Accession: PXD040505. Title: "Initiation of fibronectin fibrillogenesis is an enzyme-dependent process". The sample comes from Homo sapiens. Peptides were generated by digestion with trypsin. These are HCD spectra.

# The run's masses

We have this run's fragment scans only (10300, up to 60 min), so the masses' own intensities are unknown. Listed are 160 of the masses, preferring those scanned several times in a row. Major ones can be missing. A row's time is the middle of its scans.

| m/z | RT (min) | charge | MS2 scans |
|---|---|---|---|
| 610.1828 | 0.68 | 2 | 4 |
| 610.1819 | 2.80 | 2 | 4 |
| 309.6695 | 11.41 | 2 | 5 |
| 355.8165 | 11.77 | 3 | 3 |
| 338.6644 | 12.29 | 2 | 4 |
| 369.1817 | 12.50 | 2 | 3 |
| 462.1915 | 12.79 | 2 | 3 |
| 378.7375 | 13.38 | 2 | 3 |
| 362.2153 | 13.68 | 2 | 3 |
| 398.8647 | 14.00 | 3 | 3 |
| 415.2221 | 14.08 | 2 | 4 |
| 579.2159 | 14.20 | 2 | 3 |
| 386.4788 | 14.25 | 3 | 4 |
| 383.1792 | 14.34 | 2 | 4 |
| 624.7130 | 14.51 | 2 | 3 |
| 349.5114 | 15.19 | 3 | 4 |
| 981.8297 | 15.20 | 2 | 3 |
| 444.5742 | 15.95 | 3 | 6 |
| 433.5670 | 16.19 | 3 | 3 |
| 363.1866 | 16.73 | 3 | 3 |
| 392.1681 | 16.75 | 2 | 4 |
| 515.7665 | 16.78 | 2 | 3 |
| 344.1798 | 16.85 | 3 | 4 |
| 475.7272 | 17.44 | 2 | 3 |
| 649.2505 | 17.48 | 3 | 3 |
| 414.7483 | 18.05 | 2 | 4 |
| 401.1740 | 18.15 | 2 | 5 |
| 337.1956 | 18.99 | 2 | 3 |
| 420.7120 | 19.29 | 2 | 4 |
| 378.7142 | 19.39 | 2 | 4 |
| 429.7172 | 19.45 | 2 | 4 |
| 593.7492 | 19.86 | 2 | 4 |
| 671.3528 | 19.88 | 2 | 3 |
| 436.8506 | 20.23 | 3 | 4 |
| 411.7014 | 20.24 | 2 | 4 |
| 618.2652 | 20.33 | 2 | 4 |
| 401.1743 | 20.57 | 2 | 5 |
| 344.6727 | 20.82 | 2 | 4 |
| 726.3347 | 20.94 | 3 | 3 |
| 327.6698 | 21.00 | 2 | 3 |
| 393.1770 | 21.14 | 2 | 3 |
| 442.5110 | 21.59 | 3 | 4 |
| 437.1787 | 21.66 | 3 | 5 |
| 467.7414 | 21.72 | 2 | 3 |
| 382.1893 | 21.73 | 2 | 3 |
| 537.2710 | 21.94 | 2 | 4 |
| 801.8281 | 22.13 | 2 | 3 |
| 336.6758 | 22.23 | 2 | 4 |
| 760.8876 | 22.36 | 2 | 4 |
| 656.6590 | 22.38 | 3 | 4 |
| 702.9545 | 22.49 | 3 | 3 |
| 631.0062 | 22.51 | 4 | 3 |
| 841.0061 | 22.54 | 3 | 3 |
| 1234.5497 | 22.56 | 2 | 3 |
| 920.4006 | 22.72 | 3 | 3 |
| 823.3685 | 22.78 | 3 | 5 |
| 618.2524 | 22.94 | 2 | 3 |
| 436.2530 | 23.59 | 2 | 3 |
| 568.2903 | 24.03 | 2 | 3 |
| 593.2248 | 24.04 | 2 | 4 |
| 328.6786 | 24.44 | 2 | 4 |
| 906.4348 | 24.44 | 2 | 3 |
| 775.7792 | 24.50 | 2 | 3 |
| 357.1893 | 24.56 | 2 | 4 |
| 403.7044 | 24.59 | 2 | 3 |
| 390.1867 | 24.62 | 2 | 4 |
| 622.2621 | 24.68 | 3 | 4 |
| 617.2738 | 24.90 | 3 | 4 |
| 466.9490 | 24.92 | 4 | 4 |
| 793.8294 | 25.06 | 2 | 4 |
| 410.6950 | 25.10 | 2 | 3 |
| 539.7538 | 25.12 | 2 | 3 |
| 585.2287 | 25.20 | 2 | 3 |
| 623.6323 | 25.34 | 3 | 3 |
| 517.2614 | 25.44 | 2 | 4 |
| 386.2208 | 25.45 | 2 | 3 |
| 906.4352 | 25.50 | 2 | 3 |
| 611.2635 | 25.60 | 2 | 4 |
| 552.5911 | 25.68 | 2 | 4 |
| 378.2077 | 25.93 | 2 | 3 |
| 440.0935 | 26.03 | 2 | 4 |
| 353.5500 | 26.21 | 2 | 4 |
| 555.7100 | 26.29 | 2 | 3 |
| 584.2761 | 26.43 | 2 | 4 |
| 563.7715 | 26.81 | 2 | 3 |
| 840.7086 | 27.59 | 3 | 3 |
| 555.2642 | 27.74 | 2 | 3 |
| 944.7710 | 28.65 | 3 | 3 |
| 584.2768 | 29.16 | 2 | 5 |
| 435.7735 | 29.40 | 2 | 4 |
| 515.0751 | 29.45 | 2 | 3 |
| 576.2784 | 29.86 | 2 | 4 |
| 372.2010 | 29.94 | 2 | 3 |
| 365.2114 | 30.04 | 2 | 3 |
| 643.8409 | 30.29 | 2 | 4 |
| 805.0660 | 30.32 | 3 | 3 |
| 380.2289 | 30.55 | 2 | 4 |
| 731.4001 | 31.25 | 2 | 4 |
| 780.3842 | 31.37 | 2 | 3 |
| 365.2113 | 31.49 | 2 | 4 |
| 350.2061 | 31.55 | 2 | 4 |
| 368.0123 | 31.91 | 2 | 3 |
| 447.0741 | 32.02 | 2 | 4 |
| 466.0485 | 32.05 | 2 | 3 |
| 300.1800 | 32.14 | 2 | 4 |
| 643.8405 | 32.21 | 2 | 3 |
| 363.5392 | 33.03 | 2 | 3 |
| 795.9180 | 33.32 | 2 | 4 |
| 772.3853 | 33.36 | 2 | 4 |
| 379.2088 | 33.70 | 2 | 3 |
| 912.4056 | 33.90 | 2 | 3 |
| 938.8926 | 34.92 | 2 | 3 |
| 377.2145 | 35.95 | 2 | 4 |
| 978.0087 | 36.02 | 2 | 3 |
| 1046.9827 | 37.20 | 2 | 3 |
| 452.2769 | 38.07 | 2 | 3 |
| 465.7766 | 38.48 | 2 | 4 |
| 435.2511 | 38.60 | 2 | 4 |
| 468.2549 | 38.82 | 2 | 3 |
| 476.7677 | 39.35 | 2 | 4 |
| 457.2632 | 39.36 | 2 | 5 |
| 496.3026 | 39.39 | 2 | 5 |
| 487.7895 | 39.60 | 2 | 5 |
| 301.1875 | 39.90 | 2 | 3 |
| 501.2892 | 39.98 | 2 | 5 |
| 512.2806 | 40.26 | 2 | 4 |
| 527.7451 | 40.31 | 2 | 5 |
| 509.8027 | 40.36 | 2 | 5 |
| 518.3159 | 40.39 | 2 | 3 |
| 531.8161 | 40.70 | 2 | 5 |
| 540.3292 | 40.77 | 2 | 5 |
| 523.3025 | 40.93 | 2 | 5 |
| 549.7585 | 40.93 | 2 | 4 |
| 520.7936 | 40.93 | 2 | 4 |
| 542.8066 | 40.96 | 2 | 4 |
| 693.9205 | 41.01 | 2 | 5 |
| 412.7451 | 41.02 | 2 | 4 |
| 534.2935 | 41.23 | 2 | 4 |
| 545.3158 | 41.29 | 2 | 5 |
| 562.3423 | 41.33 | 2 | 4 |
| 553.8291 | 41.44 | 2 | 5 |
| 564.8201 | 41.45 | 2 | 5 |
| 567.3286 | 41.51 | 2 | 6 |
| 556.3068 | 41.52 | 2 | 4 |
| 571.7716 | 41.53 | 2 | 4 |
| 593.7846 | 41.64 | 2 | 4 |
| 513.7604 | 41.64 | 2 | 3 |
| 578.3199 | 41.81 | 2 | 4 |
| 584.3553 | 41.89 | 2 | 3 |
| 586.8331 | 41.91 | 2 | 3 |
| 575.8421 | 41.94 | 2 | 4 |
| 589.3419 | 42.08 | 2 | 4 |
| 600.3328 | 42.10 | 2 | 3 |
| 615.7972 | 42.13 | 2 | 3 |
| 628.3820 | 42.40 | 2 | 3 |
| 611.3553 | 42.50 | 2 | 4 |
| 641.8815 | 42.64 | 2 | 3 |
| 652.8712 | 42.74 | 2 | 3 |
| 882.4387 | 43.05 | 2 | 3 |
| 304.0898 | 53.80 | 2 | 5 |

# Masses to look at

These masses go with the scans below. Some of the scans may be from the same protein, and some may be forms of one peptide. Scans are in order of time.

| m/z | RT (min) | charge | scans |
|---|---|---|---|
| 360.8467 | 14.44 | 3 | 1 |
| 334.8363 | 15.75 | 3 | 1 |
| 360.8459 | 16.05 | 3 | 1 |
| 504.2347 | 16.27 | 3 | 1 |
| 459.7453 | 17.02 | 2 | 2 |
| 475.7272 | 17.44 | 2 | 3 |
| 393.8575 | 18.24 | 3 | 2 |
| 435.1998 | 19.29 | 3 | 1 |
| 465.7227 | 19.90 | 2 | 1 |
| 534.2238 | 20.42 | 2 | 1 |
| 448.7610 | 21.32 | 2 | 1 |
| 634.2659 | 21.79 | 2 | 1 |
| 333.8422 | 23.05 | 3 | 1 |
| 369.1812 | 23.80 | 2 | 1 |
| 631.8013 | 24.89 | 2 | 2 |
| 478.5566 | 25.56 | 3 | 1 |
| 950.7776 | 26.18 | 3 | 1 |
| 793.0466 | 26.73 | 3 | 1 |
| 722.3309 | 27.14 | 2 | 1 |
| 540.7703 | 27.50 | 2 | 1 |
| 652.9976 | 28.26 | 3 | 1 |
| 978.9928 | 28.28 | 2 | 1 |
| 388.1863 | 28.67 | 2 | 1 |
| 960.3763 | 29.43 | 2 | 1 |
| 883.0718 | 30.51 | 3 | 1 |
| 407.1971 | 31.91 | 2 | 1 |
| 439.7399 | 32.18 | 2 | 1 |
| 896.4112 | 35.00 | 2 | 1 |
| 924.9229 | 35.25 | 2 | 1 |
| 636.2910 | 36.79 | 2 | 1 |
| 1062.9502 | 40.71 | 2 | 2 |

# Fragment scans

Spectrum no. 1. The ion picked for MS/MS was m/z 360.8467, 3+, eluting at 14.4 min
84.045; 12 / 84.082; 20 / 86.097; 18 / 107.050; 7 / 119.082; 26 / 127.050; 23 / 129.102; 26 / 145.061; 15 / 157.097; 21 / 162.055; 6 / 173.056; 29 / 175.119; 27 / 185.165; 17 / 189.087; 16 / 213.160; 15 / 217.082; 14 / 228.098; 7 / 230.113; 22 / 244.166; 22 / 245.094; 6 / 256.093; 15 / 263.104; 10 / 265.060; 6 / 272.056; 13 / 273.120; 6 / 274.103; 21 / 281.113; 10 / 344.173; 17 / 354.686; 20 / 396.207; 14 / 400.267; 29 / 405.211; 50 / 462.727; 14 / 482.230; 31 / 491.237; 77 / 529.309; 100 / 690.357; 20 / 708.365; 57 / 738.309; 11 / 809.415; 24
ID: unassigned

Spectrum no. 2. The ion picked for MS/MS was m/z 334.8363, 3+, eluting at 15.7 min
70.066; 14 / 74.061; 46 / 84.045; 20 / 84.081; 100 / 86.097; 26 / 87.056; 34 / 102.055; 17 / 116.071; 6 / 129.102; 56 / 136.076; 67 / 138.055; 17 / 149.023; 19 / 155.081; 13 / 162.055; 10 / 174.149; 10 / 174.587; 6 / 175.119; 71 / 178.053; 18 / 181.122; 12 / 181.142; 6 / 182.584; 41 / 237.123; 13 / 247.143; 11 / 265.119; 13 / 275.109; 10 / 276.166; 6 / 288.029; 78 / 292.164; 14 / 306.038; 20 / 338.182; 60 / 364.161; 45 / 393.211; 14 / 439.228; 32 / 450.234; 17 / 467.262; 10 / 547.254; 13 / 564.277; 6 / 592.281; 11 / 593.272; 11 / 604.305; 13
ID: KYTGNTYR 99%
Source protein: Fibronectin (FN1, P02751)
Fragment ions: {"y1": 175.119, "y2": 338.182, "y3": 439.228, "b2": 292.164, "b3": 393.211, "b4": 450.234, "b5": 564.277, "y5-H2O": 592.281, "y5-NH3": 593.272, "b5-NH3": 547.254, "imm. T": 74.061, "imm. K-NH3": 84.081, "imm. N": 87.056, "imm. Y": 136.076}

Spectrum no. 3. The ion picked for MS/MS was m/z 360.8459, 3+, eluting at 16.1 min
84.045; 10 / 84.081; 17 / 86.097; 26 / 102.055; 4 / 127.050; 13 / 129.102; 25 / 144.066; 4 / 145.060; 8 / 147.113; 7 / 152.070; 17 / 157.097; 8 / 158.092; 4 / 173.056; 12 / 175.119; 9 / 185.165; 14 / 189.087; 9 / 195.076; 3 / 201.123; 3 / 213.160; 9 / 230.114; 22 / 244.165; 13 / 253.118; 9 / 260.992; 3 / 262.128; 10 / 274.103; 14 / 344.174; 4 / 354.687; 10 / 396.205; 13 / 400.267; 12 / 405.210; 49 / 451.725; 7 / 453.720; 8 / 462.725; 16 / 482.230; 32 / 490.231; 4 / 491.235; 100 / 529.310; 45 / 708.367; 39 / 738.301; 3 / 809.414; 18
ID: not identified

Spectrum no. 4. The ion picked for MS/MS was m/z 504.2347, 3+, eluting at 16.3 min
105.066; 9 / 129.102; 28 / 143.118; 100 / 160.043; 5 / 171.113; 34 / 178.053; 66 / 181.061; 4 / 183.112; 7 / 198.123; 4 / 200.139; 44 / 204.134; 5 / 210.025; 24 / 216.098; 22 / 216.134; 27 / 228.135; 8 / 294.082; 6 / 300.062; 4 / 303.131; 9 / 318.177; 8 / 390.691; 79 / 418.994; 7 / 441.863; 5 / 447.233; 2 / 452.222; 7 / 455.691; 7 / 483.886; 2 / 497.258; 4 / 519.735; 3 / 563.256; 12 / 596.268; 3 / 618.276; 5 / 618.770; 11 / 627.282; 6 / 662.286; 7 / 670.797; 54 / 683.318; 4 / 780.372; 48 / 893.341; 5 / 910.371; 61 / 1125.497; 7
ID: AVSQSKPGC(cam)YDNGK 99%
Source protein: Fibronectin (FN1, P02751)
Fragment ions: {"y2": 204.134, "y3": 318.177, "y5": 596.268, "y8": 910.371, "y8²⁺": 455.691, "y9²⁺": 519.735, "y10": 1125.497, "y10²⁺": 563.256, "y11²⁺": 627.282, "y12²⁺": 670.797, "b2": 171.113, "y1-H2O": 129.102, "y8-NH3": 893.341, "y11-H2O²⁺": 618.276, "y11-NH3²⁺": 618.770, "y12-NH3²⁺": 662.286, "a2": 143.118, "int(SK-H2O)": 198.123, "int(SQ)": 216.098, "int(SK)": 216.134, "int(SQS)": 303.131}

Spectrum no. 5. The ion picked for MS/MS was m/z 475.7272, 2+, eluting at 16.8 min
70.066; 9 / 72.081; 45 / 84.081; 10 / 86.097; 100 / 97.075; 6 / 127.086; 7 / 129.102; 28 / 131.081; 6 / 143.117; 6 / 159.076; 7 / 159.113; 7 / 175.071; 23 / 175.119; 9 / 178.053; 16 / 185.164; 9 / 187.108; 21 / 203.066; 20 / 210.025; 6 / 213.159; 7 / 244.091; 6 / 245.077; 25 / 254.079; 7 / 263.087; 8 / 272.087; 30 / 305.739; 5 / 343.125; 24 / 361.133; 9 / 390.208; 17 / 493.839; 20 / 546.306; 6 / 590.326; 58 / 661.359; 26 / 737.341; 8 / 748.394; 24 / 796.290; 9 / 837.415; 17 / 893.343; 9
ID: DSSALSSQR 99%
Source protein: Transcription cofactor vestigial-like protein 3 (VGLL3, A8MV65)
Fragment ions: {"y1": 175.119, "y3": 390.208, "y5": 590.326, "y6": 661.359, "y7": 748.394, "b2": 203.066, "b4": 361.133, "b3-H2O": 272.087, "b4-H2O": 343.125, "a2": 175.071, "int(SA-CO)": 131.081, "int(SA)": 159.076, "imm. L/I": 86.097}

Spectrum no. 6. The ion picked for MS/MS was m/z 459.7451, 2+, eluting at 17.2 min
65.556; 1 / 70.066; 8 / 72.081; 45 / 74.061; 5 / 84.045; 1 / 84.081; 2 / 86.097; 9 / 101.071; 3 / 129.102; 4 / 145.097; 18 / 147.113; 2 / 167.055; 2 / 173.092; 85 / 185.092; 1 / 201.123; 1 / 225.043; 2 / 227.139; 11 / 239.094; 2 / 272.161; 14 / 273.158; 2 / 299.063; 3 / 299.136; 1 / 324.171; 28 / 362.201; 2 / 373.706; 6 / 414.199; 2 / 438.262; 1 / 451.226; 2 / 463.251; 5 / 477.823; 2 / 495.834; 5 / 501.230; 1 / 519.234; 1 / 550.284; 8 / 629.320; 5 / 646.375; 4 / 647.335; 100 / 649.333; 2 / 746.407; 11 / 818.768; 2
ID: TAVPSTGASK 99%
Source protein: Fibronectin (FN1, P02751)
Fragment ions: {"y1": 147.113, "y4": 362.201, "y5": 463.251, "y6": 550.284, "y7": 647.335, "y7²⁺": 324.171, "y8": 746.407, "y8²⁺": 373.706, "b2": 173.092, "b3": 272.161, "y1-H2O": 129.102, "y7-H2O": 629.320, "a1": 74.061, "a2": 145.097, "int(PS)": 185.092, "int(PSTGA)": 414.199, "int(PSTGAS)": 501.230, "imm. P": 70.066, "imm. V": 72.081, "imm. K-NH3": 84.081}

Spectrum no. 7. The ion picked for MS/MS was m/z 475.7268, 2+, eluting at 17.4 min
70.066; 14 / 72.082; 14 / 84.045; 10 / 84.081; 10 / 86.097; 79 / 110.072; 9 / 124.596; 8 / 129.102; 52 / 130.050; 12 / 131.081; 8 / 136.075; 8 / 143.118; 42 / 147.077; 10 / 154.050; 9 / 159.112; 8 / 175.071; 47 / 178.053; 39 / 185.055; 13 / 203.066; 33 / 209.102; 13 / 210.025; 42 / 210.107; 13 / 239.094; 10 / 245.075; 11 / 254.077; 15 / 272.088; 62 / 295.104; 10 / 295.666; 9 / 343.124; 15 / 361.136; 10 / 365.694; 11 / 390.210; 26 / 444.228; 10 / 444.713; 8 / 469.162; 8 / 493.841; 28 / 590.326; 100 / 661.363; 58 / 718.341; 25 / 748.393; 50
Same precursor as scan 5. The peaks in common include scan 5's b2, b4, y3, y5, y6 and y7.
ID: DSSALSSQR 98%
Source protein: Transcription cofactor vestigial-like protein 3 (VGLL3, A8MV65)
Fragment ions: {"y3": 390.210, "y5": 590.326, "y5²⁺": 295.666, "y6": 661.363, "y7": 748.393, "b2": 203.066, "b4": 361.136, "y7-H2O²⁺": 365.694, "b2-H2O": 185.055, "b3-H2O": 272.088, "b4-H2O": 343.124, "a2": 175.071, "imm. Q-NH3": 84.045, "imm. L/I": 86.097}

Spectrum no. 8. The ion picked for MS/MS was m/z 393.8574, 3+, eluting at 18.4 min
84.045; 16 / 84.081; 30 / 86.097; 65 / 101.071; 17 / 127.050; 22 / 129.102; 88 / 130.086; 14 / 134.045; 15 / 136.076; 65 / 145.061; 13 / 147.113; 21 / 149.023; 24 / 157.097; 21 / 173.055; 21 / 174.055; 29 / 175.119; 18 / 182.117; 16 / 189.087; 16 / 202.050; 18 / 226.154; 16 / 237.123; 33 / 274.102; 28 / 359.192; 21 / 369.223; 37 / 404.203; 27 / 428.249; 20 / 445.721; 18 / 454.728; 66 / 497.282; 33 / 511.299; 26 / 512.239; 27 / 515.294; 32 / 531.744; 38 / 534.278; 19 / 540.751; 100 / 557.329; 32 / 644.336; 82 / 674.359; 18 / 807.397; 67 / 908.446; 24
ID: VGDTYERPKD 99%
Source protein: Fibronectin (FN1, P02751)
Fragment ions: {"y1": 134.045, "y3": 359.192, "y4": 515.294, "y5": 644.336, "y6": 807.397, "y6²⁺": 404.203, "y7": 908.446, "y7²⁺": 454.728, "y8²⁺": 512.239, "y9²⁺": 540.751, "b2": 157.097, "y4-H2O": 497.282, "y7-H2O²⁺": 445.721, "y9-H2O²⁺": 531.744, "a2": 129.102, "int(GD-CO)": 145.061, "int(GD)": 173.055, "int(PK)": 226.154, "int(GDT)": 274.102, "int(ERPK)": 511.299, "imm. E-H2O": 84.045, "imm. K-NH3": 84.081, "imm. Y": 136.076}

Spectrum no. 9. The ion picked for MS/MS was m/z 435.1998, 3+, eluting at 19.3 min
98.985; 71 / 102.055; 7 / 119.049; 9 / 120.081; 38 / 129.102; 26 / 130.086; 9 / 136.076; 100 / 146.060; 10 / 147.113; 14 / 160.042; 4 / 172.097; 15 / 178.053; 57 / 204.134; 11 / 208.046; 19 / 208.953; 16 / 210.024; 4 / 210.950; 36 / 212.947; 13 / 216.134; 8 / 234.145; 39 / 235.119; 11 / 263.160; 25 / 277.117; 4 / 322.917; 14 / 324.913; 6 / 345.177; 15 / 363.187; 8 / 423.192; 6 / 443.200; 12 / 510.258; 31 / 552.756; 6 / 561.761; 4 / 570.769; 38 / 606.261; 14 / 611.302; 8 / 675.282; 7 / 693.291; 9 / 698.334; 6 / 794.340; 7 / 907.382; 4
ID: YNRGDSTFESK 99%
Source protein: Fibrinogen alpha chain (FGA, P02671)
Fragment ions: {"y1": 147.113, "y2": 234.145, "y3": 363.187, "y4": 510.258, "y5": 611.302, "y6": 698.334, "y10²⁺": 570.769, "b5": 606.261, "b6": 693.291, "b7": 794.340, "y1-H2O": 129.102, "y1-NH3": 130.086, "y2-H2O": 216.134, "y3-H2O": 345.177, "y10-H2O²⁺": 561.761, "b6-H2O": 675.282, "int(FE)": 277.117, "int(NRGD)": 443.200, "imm. E": 102.055, "imm. F": 120.081, "imm. Y": 136.076}

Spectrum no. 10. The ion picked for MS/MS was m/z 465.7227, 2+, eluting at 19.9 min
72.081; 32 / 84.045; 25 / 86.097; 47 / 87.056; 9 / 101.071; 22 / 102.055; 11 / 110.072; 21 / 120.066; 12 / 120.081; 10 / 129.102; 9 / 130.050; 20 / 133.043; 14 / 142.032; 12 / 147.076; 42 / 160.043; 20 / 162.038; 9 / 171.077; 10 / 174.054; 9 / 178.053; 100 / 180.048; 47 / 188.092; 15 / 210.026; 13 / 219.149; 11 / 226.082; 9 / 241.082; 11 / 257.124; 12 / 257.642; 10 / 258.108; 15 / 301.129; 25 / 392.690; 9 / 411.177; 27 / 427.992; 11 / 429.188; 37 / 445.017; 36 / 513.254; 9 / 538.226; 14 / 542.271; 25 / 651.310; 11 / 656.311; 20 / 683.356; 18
ID: HYQINQQ 98%
Source protein: Fibronectin (FN1, P02751)
Fragment ions: {"y1": 147.076, "b2": 301.129, "b3": 429.188, "b4": 542.271, "b5": 656.311, "b6²⁺": 392.690, "y1-NH3": 130.050, "y2-H2O": 257.124, "y2-NH3": 258.108, "b3-H2O": 411.177, "imm. Q-NH3": 84.045, "imm. L/I": 86.097, "imm. N": 87.056, "imm. Q": 101.071, "imm. H": 110.072}

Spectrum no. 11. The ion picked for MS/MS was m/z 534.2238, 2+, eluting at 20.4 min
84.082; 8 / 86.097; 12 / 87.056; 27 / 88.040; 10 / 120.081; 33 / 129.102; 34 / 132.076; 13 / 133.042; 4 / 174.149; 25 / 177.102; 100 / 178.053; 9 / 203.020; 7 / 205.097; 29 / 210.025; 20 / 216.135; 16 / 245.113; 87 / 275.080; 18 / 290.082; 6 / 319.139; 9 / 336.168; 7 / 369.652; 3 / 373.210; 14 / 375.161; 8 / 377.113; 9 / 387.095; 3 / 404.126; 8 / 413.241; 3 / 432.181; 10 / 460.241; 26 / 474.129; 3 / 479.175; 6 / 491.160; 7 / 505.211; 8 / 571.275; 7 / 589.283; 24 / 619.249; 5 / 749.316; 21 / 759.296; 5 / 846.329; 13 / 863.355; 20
ID: GFNC(cam)ESKPE 99%
Source protein: Fibronectin (FN1, P02751)
Fragment ions: {"y2": 245.113, "y3": 373.210, "y4": 460.241, "y5": 589.283, "y6": 749.316, "y6²⁺": 375.161, "y7": 863.355, "y7²⁺": 432.181, "b2": 205.097, "b3": 319.139, "b4": 479.175, "y5-H2O": 571.275, "y7-NH3": 846.329, "a2": 177.102, "int(SK)": 216.135, "int(NC(cam))": 275.080, "int(C(cam)E)": 290.082, "int(C(cam)ES)": 377.113, "int(NC(cam)E)": 404.126, "int(C(cam)ESK)": 505.211, "imm. K-NH3": 84.082, "imm. N": 87.056, "imm. F": 120.081, "imm. C(cam)": 133.042}

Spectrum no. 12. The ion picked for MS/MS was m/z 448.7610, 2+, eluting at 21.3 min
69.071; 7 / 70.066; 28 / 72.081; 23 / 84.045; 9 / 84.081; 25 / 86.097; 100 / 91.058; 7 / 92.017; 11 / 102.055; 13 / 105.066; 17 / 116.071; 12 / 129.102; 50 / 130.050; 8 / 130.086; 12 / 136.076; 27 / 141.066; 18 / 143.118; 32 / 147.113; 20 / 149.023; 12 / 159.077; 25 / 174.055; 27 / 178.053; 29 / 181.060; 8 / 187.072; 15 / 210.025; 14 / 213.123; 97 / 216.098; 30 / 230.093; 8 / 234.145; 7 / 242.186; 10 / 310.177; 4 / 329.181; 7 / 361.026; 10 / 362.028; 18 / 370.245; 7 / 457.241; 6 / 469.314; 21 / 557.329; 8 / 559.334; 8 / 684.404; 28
ID: SQLQKVPP 98%
Source protein: Fibrinogen alpha chain (FGA, P02671)
Fragment ions: {"y1": 116.071, "y2": 213.123, "b2": 216.098, "b3": 329.181, "b4": 457.241, "b6": 684.404, "int(LQK)": 370.245, "int(LQKV)": 469.314, "imm. P": 70.066, "imm. V": 72.081, "imm. Q-NH3": 84.045, "imm. K-NH3": 84.081, "imm. L/I": 86.097}

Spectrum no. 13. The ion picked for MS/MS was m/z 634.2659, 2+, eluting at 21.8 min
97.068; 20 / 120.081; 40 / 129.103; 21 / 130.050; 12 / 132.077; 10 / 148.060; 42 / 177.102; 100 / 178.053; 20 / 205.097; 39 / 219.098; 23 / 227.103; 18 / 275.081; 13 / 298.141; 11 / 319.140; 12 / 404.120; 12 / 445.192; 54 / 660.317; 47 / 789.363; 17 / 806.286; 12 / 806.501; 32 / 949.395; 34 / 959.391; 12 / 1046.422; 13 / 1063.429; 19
Against scan 11, the neutral mass is about 200.08 Da heavier. Shared peaks include scan 11's b2 and b3. Moved by the same mass: scan 11's y2 to 445.192 (y4 here), y4 to 660.317 (y6 here), y5 to 789.363 (y7 here), y6 to 949.395 (y8 here), y7 to 1063.429 (y9 here).
ID: GFNC(cam)ESKPEAE 99%
Source protein: Fibronectin (FN1, P02751)
Fragment ions: {"y1": 148.060, "y2": 219.098, "y4": 445.192, "y6": 660.317, "y7": 789.363, "y8": 949.395, "y9": 1063.429, "b2": 205.097, "b3": 319.140, "y1-H2O": 130.050, "y9-NH3": 1046.422, "a2": 177.102, "int(PE)": 227.103, "int(NC(cam))": 275.081, "int(PEA)": 298.141, "int(NC(cam)E)": 404.120, "imm. F": 120.081}

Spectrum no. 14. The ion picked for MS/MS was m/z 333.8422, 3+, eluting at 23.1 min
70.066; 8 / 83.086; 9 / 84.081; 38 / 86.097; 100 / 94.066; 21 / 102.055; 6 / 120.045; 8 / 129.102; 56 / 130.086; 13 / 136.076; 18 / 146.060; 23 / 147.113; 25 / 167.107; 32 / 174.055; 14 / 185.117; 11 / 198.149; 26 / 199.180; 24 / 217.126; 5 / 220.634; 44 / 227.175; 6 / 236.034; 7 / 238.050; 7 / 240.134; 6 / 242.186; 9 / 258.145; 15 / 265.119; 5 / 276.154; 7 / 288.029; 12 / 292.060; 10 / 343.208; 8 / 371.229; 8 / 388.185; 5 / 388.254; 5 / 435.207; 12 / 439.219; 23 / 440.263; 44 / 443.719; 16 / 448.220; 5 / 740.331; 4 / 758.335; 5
ID: IKEW(kyn)YEK 90%
Source protein: Keratin, type I cytoskeletal 10 (KRT10, P13645) (or a close relative)
Fragment ions: {"y1": 147.113, "y2": 276.154, "y3": 439.219, "y5": 758.335, "y6²⁺": 443.719, "b2": 242.186, "b3": 371.229, "y1-H2O": 129.102, "y1-NH3": 130.086, "y2-H2O": 258.145, "y5-H2O": 740.331, "y6-NH3²⁺": 435.207, "int(KEW(kyn))": 448.220, "imm. K-NH3": 84.081, "imm. L/I": 86.097, "imm. E": 102.055, "imm. Y": 136.076}

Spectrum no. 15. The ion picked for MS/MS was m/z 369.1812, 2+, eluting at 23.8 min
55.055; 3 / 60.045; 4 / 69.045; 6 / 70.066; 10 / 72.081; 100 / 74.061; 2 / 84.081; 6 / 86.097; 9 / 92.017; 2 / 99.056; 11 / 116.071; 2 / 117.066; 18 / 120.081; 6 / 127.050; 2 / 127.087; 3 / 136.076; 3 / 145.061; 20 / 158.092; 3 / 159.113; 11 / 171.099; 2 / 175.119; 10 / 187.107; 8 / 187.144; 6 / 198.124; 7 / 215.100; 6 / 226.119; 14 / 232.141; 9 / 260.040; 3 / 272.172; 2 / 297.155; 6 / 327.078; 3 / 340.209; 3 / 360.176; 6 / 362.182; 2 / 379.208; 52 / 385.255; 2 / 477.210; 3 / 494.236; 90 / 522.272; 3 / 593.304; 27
ID: GSVDFGR 99%
Source protein: Fibrinogen beta chain (FGB, P02675)
Fragment ions: {"y1": 175.119, "y2": 232.141, "y3": 379.208, "y4": 494.236, "y5": 593.304, "y5²⁺": 297.155, "b2": 145.061, "y1-NH3": 158.092, "y3-NH3": 362.182, "y4-NH3": 477.210, "b2-H2O": 127.050, "b3-H2O": 226.119, "a2": 117.066, "precursor-H2O²⁺": 360.176, "int(SV-CO)": 159.113, "int(SV)": 187.107, "imm. S": 60.045, "imm. V": 72.081, "imm. F": 120.081}

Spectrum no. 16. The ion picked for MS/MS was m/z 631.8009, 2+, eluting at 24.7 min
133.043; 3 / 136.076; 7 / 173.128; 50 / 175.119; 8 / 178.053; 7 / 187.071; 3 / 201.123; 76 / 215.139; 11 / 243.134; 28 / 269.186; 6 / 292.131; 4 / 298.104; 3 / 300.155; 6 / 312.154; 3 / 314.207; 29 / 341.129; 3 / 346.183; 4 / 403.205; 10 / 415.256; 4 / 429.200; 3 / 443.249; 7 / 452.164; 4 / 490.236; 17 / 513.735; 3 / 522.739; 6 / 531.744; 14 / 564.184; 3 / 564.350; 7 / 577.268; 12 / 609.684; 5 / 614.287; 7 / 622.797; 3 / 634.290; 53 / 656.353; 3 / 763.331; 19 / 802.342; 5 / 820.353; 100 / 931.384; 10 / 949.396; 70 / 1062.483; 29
ID: SLLEGEGSSGGGGR 99%
Source protein: Keratin, type I cytoskeletal 10 (KRT10, P13645) (or a close relative)
Fragment ions: {"y1": 175.119, "y4": 346.183, "y5": 403.205, "y6": 490.236, "y7": 577.268, "y8": 634.290, "y9": 763.331, "y10": 820.353, "y11": 949.396, "y12": 1062.483, "y12²⁺": 531.744, "b2": 201.123, "b3": 314.207, "b4": 443.249, "y10-H2O": 802.342, "y11-H2O": 931.384, "y12-H2O²⁺": 522.739, "a2": 173.128, "a4": 415.256, "precursor-H2O²⁺": 622.797, "int(EG)": 187.071, "int(LE-CO)": 215.139, "int(LE)": 243.134, "int(LEG)": 300.155, "int(LEGE)": 429.200}

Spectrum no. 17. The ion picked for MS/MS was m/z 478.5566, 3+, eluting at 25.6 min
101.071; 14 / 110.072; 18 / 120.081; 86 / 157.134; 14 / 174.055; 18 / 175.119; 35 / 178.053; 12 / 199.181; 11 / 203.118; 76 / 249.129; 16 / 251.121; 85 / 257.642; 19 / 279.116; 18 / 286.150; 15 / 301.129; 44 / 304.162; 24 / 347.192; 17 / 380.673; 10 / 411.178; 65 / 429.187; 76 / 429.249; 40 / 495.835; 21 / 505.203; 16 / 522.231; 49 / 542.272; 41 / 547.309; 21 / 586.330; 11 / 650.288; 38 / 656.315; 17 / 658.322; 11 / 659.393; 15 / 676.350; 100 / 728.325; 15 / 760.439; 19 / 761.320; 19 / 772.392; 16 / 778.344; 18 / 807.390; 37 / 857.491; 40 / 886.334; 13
Relative to scan 10, the neutral mass is about 503.22 Da heavier. Recurring here: scan 10's b2, b3, b4 and b5. Shifted by that mass: scan 10's y1 to 650.288 (y4 here).
ID: HYQINQQW(diox)ER 90%
Source protein: Fibronectin (FN1, P02751)
Fragment ions: {"y1": 175.119, "y2": 304.162, "y3": 522.231, "y4": 650.288, "y5": 778.344, "b2": 301.129, "b3": 429.187, "b4": 542.272, "b5": 656.315, "y2-H2O": 286.150, "y3-NH3": 505.203, "y5-NH3": 761.320, "y5-H2O²⁺": 380.673, "b3-H2O": 411.178, "imm. Q": 101.071, "imm. H": 110.072}

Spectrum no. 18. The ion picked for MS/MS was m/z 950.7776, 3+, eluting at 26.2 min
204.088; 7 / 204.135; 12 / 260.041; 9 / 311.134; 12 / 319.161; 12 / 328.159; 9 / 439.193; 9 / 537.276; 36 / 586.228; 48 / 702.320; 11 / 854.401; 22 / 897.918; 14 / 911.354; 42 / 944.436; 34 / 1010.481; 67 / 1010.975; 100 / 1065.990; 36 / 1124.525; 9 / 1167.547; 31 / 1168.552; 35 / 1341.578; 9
ID: QAQQM(ox)VQPQSPVAVSQSKPGC(cam)YDN(deam)GK with an M+1 precursor 85%
Source protein: Fibronectin (FN1, P02751)
Fragment ions: {"y2": 204.135, "y3": 319.161, "y8": 911.354, "y12": 1341.578, "y16²⁺": 854.401, "y17²⁺": 897.918, "y19²⁺": 1010.481, "b3": 328.159, "b6": 702.320, "y20-NH3²⁺": 1065.990, "b3-NH3": 311.134, "b4-NH3": 439.193, "b5-NH3": 586.228, "b10-H2O": 1124.525, "precursor-H2O³⁺": 944.436, "y19²⁺ 13C": 1010.975}

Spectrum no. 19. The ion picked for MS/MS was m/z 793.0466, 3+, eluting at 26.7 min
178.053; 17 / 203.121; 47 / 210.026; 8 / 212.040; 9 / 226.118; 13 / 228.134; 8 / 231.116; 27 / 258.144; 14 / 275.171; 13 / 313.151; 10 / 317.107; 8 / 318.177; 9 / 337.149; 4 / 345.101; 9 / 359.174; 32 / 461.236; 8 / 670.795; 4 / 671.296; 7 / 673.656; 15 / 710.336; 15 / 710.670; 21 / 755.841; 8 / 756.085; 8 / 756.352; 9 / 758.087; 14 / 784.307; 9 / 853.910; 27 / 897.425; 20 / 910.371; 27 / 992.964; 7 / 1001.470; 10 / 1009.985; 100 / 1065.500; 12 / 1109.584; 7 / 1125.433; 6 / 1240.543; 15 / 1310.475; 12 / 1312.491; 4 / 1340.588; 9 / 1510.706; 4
Relative to scan 4, the neutral mass is about 866.44 Da heavier. The peaks in common include that scan's y3, y8 and y12²⁺.
ID: MVQPQSPVAVSQSKPGC(cam)YDNGK 90%
Source protein: Fibronectin (FN1, P02751)
Fragment ions: {"y3": 318.177, "y8": 910.371, "y12": 1340.588, "y12²⁺": 670.795, "y14": 1510.706, "y14²⁺": 755.841, "y16²⁺": 853.910, "y17²⁺": 897.425, "y19²⁺": 1009.985, "y19³⁺": 673.656, "b2": 231.116, "b3": 359.174, "y19-NH3²⁺": 1001.470, "y20-NH3²⁺": 1065.500, "a2": 203.121, "int(QP)": 226.118, "int(VQ)": 228.134, "int(AVS)": 258.144, "int(PQS)": 313.151}

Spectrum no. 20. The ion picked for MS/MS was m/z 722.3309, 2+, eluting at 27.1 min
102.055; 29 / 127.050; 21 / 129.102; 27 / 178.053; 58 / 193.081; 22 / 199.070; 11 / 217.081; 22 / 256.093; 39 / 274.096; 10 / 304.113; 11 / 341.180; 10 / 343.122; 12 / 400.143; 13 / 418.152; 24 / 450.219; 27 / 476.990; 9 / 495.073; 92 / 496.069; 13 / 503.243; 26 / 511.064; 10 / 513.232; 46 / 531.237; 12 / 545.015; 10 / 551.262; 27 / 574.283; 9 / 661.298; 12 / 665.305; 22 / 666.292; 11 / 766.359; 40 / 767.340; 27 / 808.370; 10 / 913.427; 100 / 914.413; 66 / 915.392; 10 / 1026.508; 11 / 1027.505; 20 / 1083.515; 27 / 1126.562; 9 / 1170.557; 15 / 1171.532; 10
ID: GSESGIFTNTKESS 99%
Source protein: Fibrinogen alpha chain (FGA, P02671)
Fragment ions: {"y2": 193.081, "y4": 450.219, "y5": 551.262, "y6": 665.305, "y7": 766.359, "y8": 913.427, "y9": 1026.508, "y10": 1083.515, "y11": 1170.557, "b5": 418.152, "b6": 531.237, "y3-H2O": 304.113, "b2-H2O": 127.050, "b3-H2O": 256.093, "b4-H2O": 343.122, "b5-H2O": 400.143, "b6-H2O": 513.232, "b13-NH3²⁺": 661.298, "a6": 503.243, "int(SE-H2O)": 199.070, "int(SE)": 217.081, "imm. E": 102.055}

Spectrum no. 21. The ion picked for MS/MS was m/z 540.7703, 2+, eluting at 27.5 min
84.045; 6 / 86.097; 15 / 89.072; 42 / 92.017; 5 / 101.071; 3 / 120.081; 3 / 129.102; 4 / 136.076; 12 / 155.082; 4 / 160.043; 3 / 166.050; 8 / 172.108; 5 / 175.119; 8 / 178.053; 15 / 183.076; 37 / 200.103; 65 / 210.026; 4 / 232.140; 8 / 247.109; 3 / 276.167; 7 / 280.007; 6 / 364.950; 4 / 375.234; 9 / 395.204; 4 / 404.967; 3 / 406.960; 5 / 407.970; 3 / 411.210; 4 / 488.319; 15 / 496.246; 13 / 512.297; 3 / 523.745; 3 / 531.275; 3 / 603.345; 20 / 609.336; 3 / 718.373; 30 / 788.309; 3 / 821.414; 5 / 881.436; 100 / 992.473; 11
ID: AQYDDIVTR 99%
Source protein: Keratin, type II cuticular Hb6 (KRT86, O43790) (or a close relative)
Fragment ions: {"y1": 175.119, "y2": 276.167, "y3": 375.234, "y4": 488.319, "y5": 603.345, "y6": 718.373, "y7": 881.436, "b2": 200.103, "y8-NH3": 992.473, "y8-H2O²⁺": 496.246, "b2-NH3": 183.076, "a2": 172.108, "imm. Q-NH3": 84.045, "imm. L/I": 86.097, "imm. Q": 101.071, "imm. Y": 136.076}

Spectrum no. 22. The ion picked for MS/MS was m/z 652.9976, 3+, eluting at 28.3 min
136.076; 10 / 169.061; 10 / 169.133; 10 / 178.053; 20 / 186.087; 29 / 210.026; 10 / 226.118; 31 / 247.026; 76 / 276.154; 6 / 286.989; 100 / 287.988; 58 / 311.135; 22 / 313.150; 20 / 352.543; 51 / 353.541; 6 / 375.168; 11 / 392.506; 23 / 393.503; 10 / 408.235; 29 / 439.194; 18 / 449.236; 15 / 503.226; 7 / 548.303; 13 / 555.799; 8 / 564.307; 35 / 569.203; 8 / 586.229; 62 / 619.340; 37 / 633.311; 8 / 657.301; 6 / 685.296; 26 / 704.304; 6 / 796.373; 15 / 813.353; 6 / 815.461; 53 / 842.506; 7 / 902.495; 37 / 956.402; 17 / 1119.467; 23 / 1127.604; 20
ID: QAQQM(ox)VQPQSPVAVSQSK 90%
Source protein: Fibronectin (FN1, P02751)
Fragment ions: {"y4": 449.236, "y5": 548.303, "y6": 619.340, "y8": 815.461, "y8²⁺": 408.235, "y9": 902.495, "y11": 1127.604, "y11²⁺": 564.307, "b3-NH3": 311.135, "b4-NH3": 439.194, "b5-NH3": 586.229, "b6-NH3": 685.296, "b7-NH3": 813.353, "int(PQS)": 313.150, "int(QM(ox)V)": 375.168, "int(QQM(ox)V)": 503.226}

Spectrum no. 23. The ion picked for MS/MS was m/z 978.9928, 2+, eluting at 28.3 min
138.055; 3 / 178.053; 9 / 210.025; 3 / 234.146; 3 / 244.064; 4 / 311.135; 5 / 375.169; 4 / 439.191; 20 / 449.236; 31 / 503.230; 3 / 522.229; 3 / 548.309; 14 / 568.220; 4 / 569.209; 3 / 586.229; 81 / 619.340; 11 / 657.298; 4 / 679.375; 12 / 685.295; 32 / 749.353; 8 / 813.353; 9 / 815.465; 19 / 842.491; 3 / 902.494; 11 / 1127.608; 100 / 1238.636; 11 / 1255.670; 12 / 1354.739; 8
The same neutral mass as scan 22, in a different charge state and at about the same time. The peaks in common include that scan's y4, y5, y6, y8, y9 and y11.
ID: QAQQM(ox)VQPQSPVAVSQSK 99%
Source protein: Fibronectin (FN1, P02751)
Fragment ions: {"y2": 234.146, "y4": 449.236, "y5": 548.309, "y6": 619.340, "y8": 815.465, "y9": 902.494, "y11": 1127.608, "y12": 1255.670, "y13": 1354.739, "y12-NH3": 1238.636, "b3-NH3": 311.135, "b4-NH3": 439.191, "b5-NH3": 586.229, "b6-NH3": 685.295, "b7-NH3": 813.353, "int(QM(ox)V)": 375.169, "int(QQM(ox)V)": 503.230}

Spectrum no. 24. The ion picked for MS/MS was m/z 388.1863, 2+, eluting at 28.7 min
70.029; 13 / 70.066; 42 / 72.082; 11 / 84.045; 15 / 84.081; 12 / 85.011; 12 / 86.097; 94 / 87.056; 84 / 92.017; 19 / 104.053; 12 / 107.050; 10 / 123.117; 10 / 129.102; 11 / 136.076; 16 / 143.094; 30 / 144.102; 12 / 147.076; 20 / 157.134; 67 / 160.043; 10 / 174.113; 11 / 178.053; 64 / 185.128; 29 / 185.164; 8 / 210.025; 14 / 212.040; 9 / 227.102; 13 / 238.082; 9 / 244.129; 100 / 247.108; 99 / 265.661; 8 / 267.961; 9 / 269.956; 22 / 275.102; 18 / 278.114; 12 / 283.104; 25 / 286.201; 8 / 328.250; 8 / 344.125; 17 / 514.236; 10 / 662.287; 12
ID: ALTDMPQ 85%
Source protein: Fibrinogen alpha chain (FGA, P02671)
Fragment ions: {"y1": 147.076, "y2": 244.129, "b2": 185.128, "y2-NH3": 227.102, "b5-H2O": 514.236, "a2": 157.134, "int(DMP)": 344.125, "imm. P": 70.066, "imm. Q-NH3": 84.045, "imm. L/I": 86.097, "imm. M": 104.053}

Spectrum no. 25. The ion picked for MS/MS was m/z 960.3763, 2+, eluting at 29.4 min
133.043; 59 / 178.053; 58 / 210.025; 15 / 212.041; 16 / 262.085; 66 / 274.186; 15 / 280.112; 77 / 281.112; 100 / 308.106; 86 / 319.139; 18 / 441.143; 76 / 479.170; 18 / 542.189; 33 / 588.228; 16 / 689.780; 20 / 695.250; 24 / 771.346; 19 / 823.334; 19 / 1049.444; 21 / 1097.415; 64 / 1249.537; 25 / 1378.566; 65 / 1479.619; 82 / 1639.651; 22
Against scan 11, this peptide measures about 852.31 Da heavier. Recurring here: scan 11's b3 and b4. Moved by the same mass: that scan's y2 to 1097.415 (y9 here).
ID: GFNC(cam)ESKPEAEETC(cam)FD 99%
Source protein: Fibronectin (FN1, P02751)
Fragment ions: {"y2": 281.112, "y3": 441.143, "y4": 542.189, "y9": 1097.415, "b3": 319.139, "b4": 479.170, "b6": 695.250, "b7": 823.334, "b9": 1049.444, "b11": 1249.537, "b12": 1378.566, "b12²⁺": 689.780, "b13": 1479.619, "b14": 1639.651, "int(TC(cam))": 262.085, "int(C(cam)F-CO)": 280.112, "int(C(cam)F)": 308.106, "imm. C(cam)": 133.043}

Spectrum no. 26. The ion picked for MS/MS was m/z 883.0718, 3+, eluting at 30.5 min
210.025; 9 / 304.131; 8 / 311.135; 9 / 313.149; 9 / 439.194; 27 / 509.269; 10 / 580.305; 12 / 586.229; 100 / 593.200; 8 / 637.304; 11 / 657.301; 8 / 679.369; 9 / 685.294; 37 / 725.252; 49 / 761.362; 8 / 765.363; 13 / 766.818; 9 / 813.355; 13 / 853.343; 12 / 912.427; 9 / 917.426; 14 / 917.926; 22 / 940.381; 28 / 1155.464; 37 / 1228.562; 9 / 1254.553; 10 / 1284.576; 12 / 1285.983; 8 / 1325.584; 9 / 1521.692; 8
ID: QAQQMVQPQSPVAVSQSKPGC(cam)YDN 90%
Source protein: Fibronectin (FN1, P02751)
Fragment ions: {"y6": 725.252, "y7": 853.343, "y8": 940.381, "y10": 1155.464, "y11": 1254.553, "y12": 1325.584, "y14": 1521.692, "y14²⁺": 761.362, "y17²⁺": 917.426, "b3-NH3": 311.135, "b4-NH3": 439.194, "int(PQS)": 313.149, "int(PQSPV)": 509.269, "int(PQSPVA)": 580.305, "int(PGC(cam)YD)": 593.200, "y17²⁺ 13C": 917.926}

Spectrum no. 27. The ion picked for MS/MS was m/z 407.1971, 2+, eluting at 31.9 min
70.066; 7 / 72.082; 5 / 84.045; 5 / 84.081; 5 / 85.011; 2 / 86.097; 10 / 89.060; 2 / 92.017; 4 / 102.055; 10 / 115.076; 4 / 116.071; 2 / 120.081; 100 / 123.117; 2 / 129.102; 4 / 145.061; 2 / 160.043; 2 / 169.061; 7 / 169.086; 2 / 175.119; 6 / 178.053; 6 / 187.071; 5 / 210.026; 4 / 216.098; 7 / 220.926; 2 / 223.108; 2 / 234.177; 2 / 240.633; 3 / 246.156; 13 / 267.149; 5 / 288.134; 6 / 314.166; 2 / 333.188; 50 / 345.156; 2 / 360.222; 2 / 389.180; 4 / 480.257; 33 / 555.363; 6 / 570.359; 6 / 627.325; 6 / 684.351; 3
ID: EGFFSAR 99%
Source protein: Fibrinogen beta chain (FGB, P02675)
Fragment ions: {"y1": 175.119, "y2": 246.156, "y3": 333.188, "y4": 480.257, "y4²⁺": 240.633, "y5": 627.325, "y5²⁺": 314.166, "y6": 684.351, "b2": 187.071, "b2-H2O": 169.061, "a1": 102.055, "imm. E-H2O": 84.045, "imm. F": 120.081}

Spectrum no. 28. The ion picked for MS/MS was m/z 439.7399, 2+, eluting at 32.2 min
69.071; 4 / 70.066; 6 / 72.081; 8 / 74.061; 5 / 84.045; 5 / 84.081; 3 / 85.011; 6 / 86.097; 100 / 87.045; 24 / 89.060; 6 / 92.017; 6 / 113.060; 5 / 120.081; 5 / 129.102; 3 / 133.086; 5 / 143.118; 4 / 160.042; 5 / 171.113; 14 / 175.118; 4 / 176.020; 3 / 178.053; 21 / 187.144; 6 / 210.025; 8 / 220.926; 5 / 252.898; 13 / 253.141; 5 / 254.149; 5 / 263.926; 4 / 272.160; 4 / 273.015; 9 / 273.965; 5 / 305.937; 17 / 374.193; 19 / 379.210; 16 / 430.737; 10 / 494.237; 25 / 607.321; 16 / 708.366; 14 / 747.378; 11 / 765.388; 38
ID: IGTLDGFR 99%
Source protein: Fibrinogen alpha chain (FGA, P02671)
Fragment ions: {"y1": 175.118, "y3": 379.210, "y4": 494.237, "y5": 607.321, "y6": 708.366, "y7": 765.388, "b2": 171.113, "b3": 272.160, "y7-H2O": 747.378, "y7-H2O²⁺": 374.193, "b3-H2O": 254.149, "a2": 143.118, "precursor-H2O²⁺": 430.737, "imm. T": 74.061, "imm. L/I": 86.097, "imm. F": 120.081}

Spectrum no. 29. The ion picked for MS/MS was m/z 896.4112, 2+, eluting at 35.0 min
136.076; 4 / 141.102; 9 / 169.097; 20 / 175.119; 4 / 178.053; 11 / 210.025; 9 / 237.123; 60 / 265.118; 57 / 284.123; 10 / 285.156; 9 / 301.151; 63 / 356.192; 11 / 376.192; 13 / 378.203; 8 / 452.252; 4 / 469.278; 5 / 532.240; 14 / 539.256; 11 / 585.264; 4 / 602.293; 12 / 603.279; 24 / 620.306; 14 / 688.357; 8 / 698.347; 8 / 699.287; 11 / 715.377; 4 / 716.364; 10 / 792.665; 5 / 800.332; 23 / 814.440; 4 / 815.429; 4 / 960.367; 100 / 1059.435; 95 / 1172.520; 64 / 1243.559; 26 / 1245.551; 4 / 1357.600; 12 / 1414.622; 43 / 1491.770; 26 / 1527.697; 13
ID: TYLGNALVC(cam)TC(cam)YGGSR 99%
Source protein: Fibronectin (FN1, P02751)
Fragment ions: {"y1": 175.119, "y4": 376.192, "y5": 539.256, "y6": 699.287, "y7": 800.332, "y8": 960.367, "y9": 1059.435, "y10": 1172.520, "y11": 1243.559, "y12": 1357.600, "y13": 1414.622, "y14": 1527.697, "b2": 265.118, "b3": 378.203, "b6": 620.306, "b5-NH3": 532.240, "b6-H2O": 602.293, "b6-NH3": 603.279, "b7-H2O": 715.377, "b7-NH3": 716.364, "b8-H2O": 814.440, "b8-NH3": 815.429, "a2": 237.123, "int(LGN)": 285.156, "int(LGNA)": 356.192, "imm. Y": 136.076}

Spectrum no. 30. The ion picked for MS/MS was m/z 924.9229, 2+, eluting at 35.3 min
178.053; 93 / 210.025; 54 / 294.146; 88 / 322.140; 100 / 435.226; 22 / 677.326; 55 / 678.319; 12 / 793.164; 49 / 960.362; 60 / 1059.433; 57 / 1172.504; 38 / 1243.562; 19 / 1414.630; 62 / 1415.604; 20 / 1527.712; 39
ID: (cam)-TYLGNALVC(cam)TC(cam)YGGSR 35%
Source protein: Fibronectin (FN1, P02751), if the peptide is right
Fragment ions: {"y8": 960.362, "y9": 1059.433, "y10": 1172.504, "y11": 1243.562, "y13": 1414.630, "y14": 1527.712, "b2": 322.140, "b3": 435.226, "b6": 677.326, "a2": 294.146}

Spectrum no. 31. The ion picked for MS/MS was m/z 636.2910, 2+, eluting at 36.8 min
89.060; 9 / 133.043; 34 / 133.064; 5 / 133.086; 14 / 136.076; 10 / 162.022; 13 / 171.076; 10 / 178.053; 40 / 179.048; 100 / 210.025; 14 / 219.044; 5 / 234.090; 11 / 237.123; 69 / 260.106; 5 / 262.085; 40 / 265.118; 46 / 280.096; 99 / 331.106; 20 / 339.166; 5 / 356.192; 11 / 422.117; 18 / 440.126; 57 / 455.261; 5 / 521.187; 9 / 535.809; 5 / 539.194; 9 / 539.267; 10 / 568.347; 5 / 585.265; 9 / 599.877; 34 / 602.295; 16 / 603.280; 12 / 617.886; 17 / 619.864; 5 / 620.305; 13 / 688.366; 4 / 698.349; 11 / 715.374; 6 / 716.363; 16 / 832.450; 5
Compared with scan 29, this peptide measures about 520.24 Da lighter. The peaks in common include scan 29's b2 and b6. Moved by the same mass: scan 29's y6 to 179.048 (y1 here), y7 to 280.096 (y2 here), y8 to 440.126 (y3 here), y9 to 539.194 (y4 here).
ID: TYLGNALVC(cam)TC(cam) 99%
Source protein: Fibronectin (FN1, P02751)
Fragment ions: {"y1": 179.048, "y2": 280.096, "y3": 440.126, "y4": 539.194, "b2": 265.118, "b6": 620.305, "b8": 832.450, "y2-H2O": 262.085, "y3-H2O": 422.117, "y4-H2O": 521.187, "b6-H2O": 602.295, "b6-NH3": 603.280, "b7-H2O": 715.374, "b7-NH3": 716.363, "a2": 237.123, "int(VC(cam))": 260.106, "int(LGNA)": 356.192, "imm. C(cam)": 133.043, "imm. Y": 136.076}

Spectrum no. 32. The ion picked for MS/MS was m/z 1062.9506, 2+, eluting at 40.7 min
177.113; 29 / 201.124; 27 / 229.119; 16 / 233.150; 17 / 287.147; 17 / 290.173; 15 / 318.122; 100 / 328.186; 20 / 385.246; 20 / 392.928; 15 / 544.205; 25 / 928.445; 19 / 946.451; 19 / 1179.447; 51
ID: EVVTSEDGSDC(cam)PEAMDLGTL 90%
Source protein: Fibrinogen alpha chain (FGA, P02671)
Fragment ions: {"y2": 233.150, "y3": 290.173, "y9": 946.451, "b2": 229.119, "b3": 328.186, "b11": 1179.447, "y4-H2O": 385.246, "y9-H2O": 928.445, "a2": 201.124, "int(PEAMD)": 544.205}

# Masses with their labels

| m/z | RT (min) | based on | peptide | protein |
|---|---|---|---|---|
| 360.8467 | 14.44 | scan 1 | no label | - |
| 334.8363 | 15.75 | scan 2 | KYTGNTYR | FN1 |
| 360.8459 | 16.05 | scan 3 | no label | - |
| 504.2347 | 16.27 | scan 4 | AVSQSKPGC(cam)YDNGK | FN1 |
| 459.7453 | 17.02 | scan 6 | TAVPSTGASK | FN1 |
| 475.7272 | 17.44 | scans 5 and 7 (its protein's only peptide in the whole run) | DSSALSSQR | VGLL3 (rests on one peptide) |
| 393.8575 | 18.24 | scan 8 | VGDTYERPKD | FN1 |
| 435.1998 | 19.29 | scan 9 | YNRGDSTFESK | FGA |
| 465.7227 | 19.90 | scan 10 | HYQINQQ | FN1 |
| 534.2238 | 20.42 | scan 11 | GFNC(cam)ESKPE | FN1 |
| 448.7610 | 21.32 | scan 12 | SQLQKVPP | FGA |
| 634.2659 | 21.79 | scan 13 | GFNC(cam)ESKPEAE | FN1 |
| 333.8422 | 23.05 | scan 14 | IKEW(kyn)YEK | KRT10 (or a close relative) |
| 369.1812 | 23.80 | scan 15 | GSVDFGR | FGB |
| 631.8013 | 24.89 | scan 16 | SLLEGEGSSGGGGR | KRT10 (or a close relative) |
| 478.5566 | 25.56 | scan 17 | HYQINQQW(diox)ER | FN1 |
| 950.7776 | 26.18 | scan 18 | QAQQM(ox)VQPQSPVAVSQSKPGC(cam)YDN(deam)GK with an M+1 precursor | FN1 |
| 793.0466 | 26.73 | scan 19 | MVQPQSPVAVSQSKPGC(cam)YDNGK | FN1 |
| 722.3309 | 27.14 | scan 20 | GSESGIFTNTKESS | FGA |
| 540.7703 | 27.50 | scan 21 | AQYDDIVTR | KRT86 (or a close relative) |
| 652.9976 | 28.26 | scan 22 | QAQQM(ox)VQPQSPVAVSQSK | FN1 |
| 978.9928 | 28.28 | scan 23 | QAQQM(ox)VQPQSPVAVSQSK | FN1 |
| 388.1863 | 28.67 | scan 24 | ALTDMPQ | FGA |
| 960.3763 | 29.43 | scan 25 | GFNC(cam)ESKPEAEETC(cam)FD | FN1 |
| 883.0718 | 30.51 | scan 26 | QAQQMVQPQSPVAVSQSKPGC(cam)YDN | FN1 |
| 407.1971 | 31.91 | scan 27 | EGFFSAR | FGB |
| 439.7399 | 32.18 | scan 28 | IGTLDGFR | FGA |
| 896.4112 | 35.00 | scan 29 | TYLGNALVC(cam)TC(cam)YGGSR | FN1 |
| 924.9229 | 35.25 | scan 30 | (cam)-TYLGNALVC(cam)TC(cam)YGGSR (only a guess) | FN1, if the peptide is right |
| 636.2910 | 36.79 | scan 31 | TYLGNALVC(cam)TC(cam) | FN1 |
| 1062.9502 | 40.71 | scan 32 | EVVTSEDGSDC(cam)PEAMDLGTL | FGA |

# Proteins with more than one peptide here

- Scans 2, 4, 6, 8, 10, 11, 13, 17, 18, 19, 22, 23, 25, 26, 29 and 31: 15 peptides of Fibronectin (FN1, P02751). These scans cover residues 19-28 and 32-117 of its 2477 residues. Scan 30 may belong here too.
- Scans 9, 12, 20, 24, 28 and 32: 6 peptides of Fibrinogen alpha chain (FGA, P02671). These scans cover residues 239-246, 250-256, 481-500, 503-510, 548-561 and 589-599 of its 866 residues.
- Scans 14 and 16: 2 peptides of Keratin, type I cytoskeletal 10 (KRT10, P13645). These scans cover residues 178-184 and 451-464 of its 584 residues.
- Scans 15 and 27: 2 peptides of Fibrinogen beta chain (FGB, P02675). These scans cover residues 38-44 and 288-294 of its 491 residues.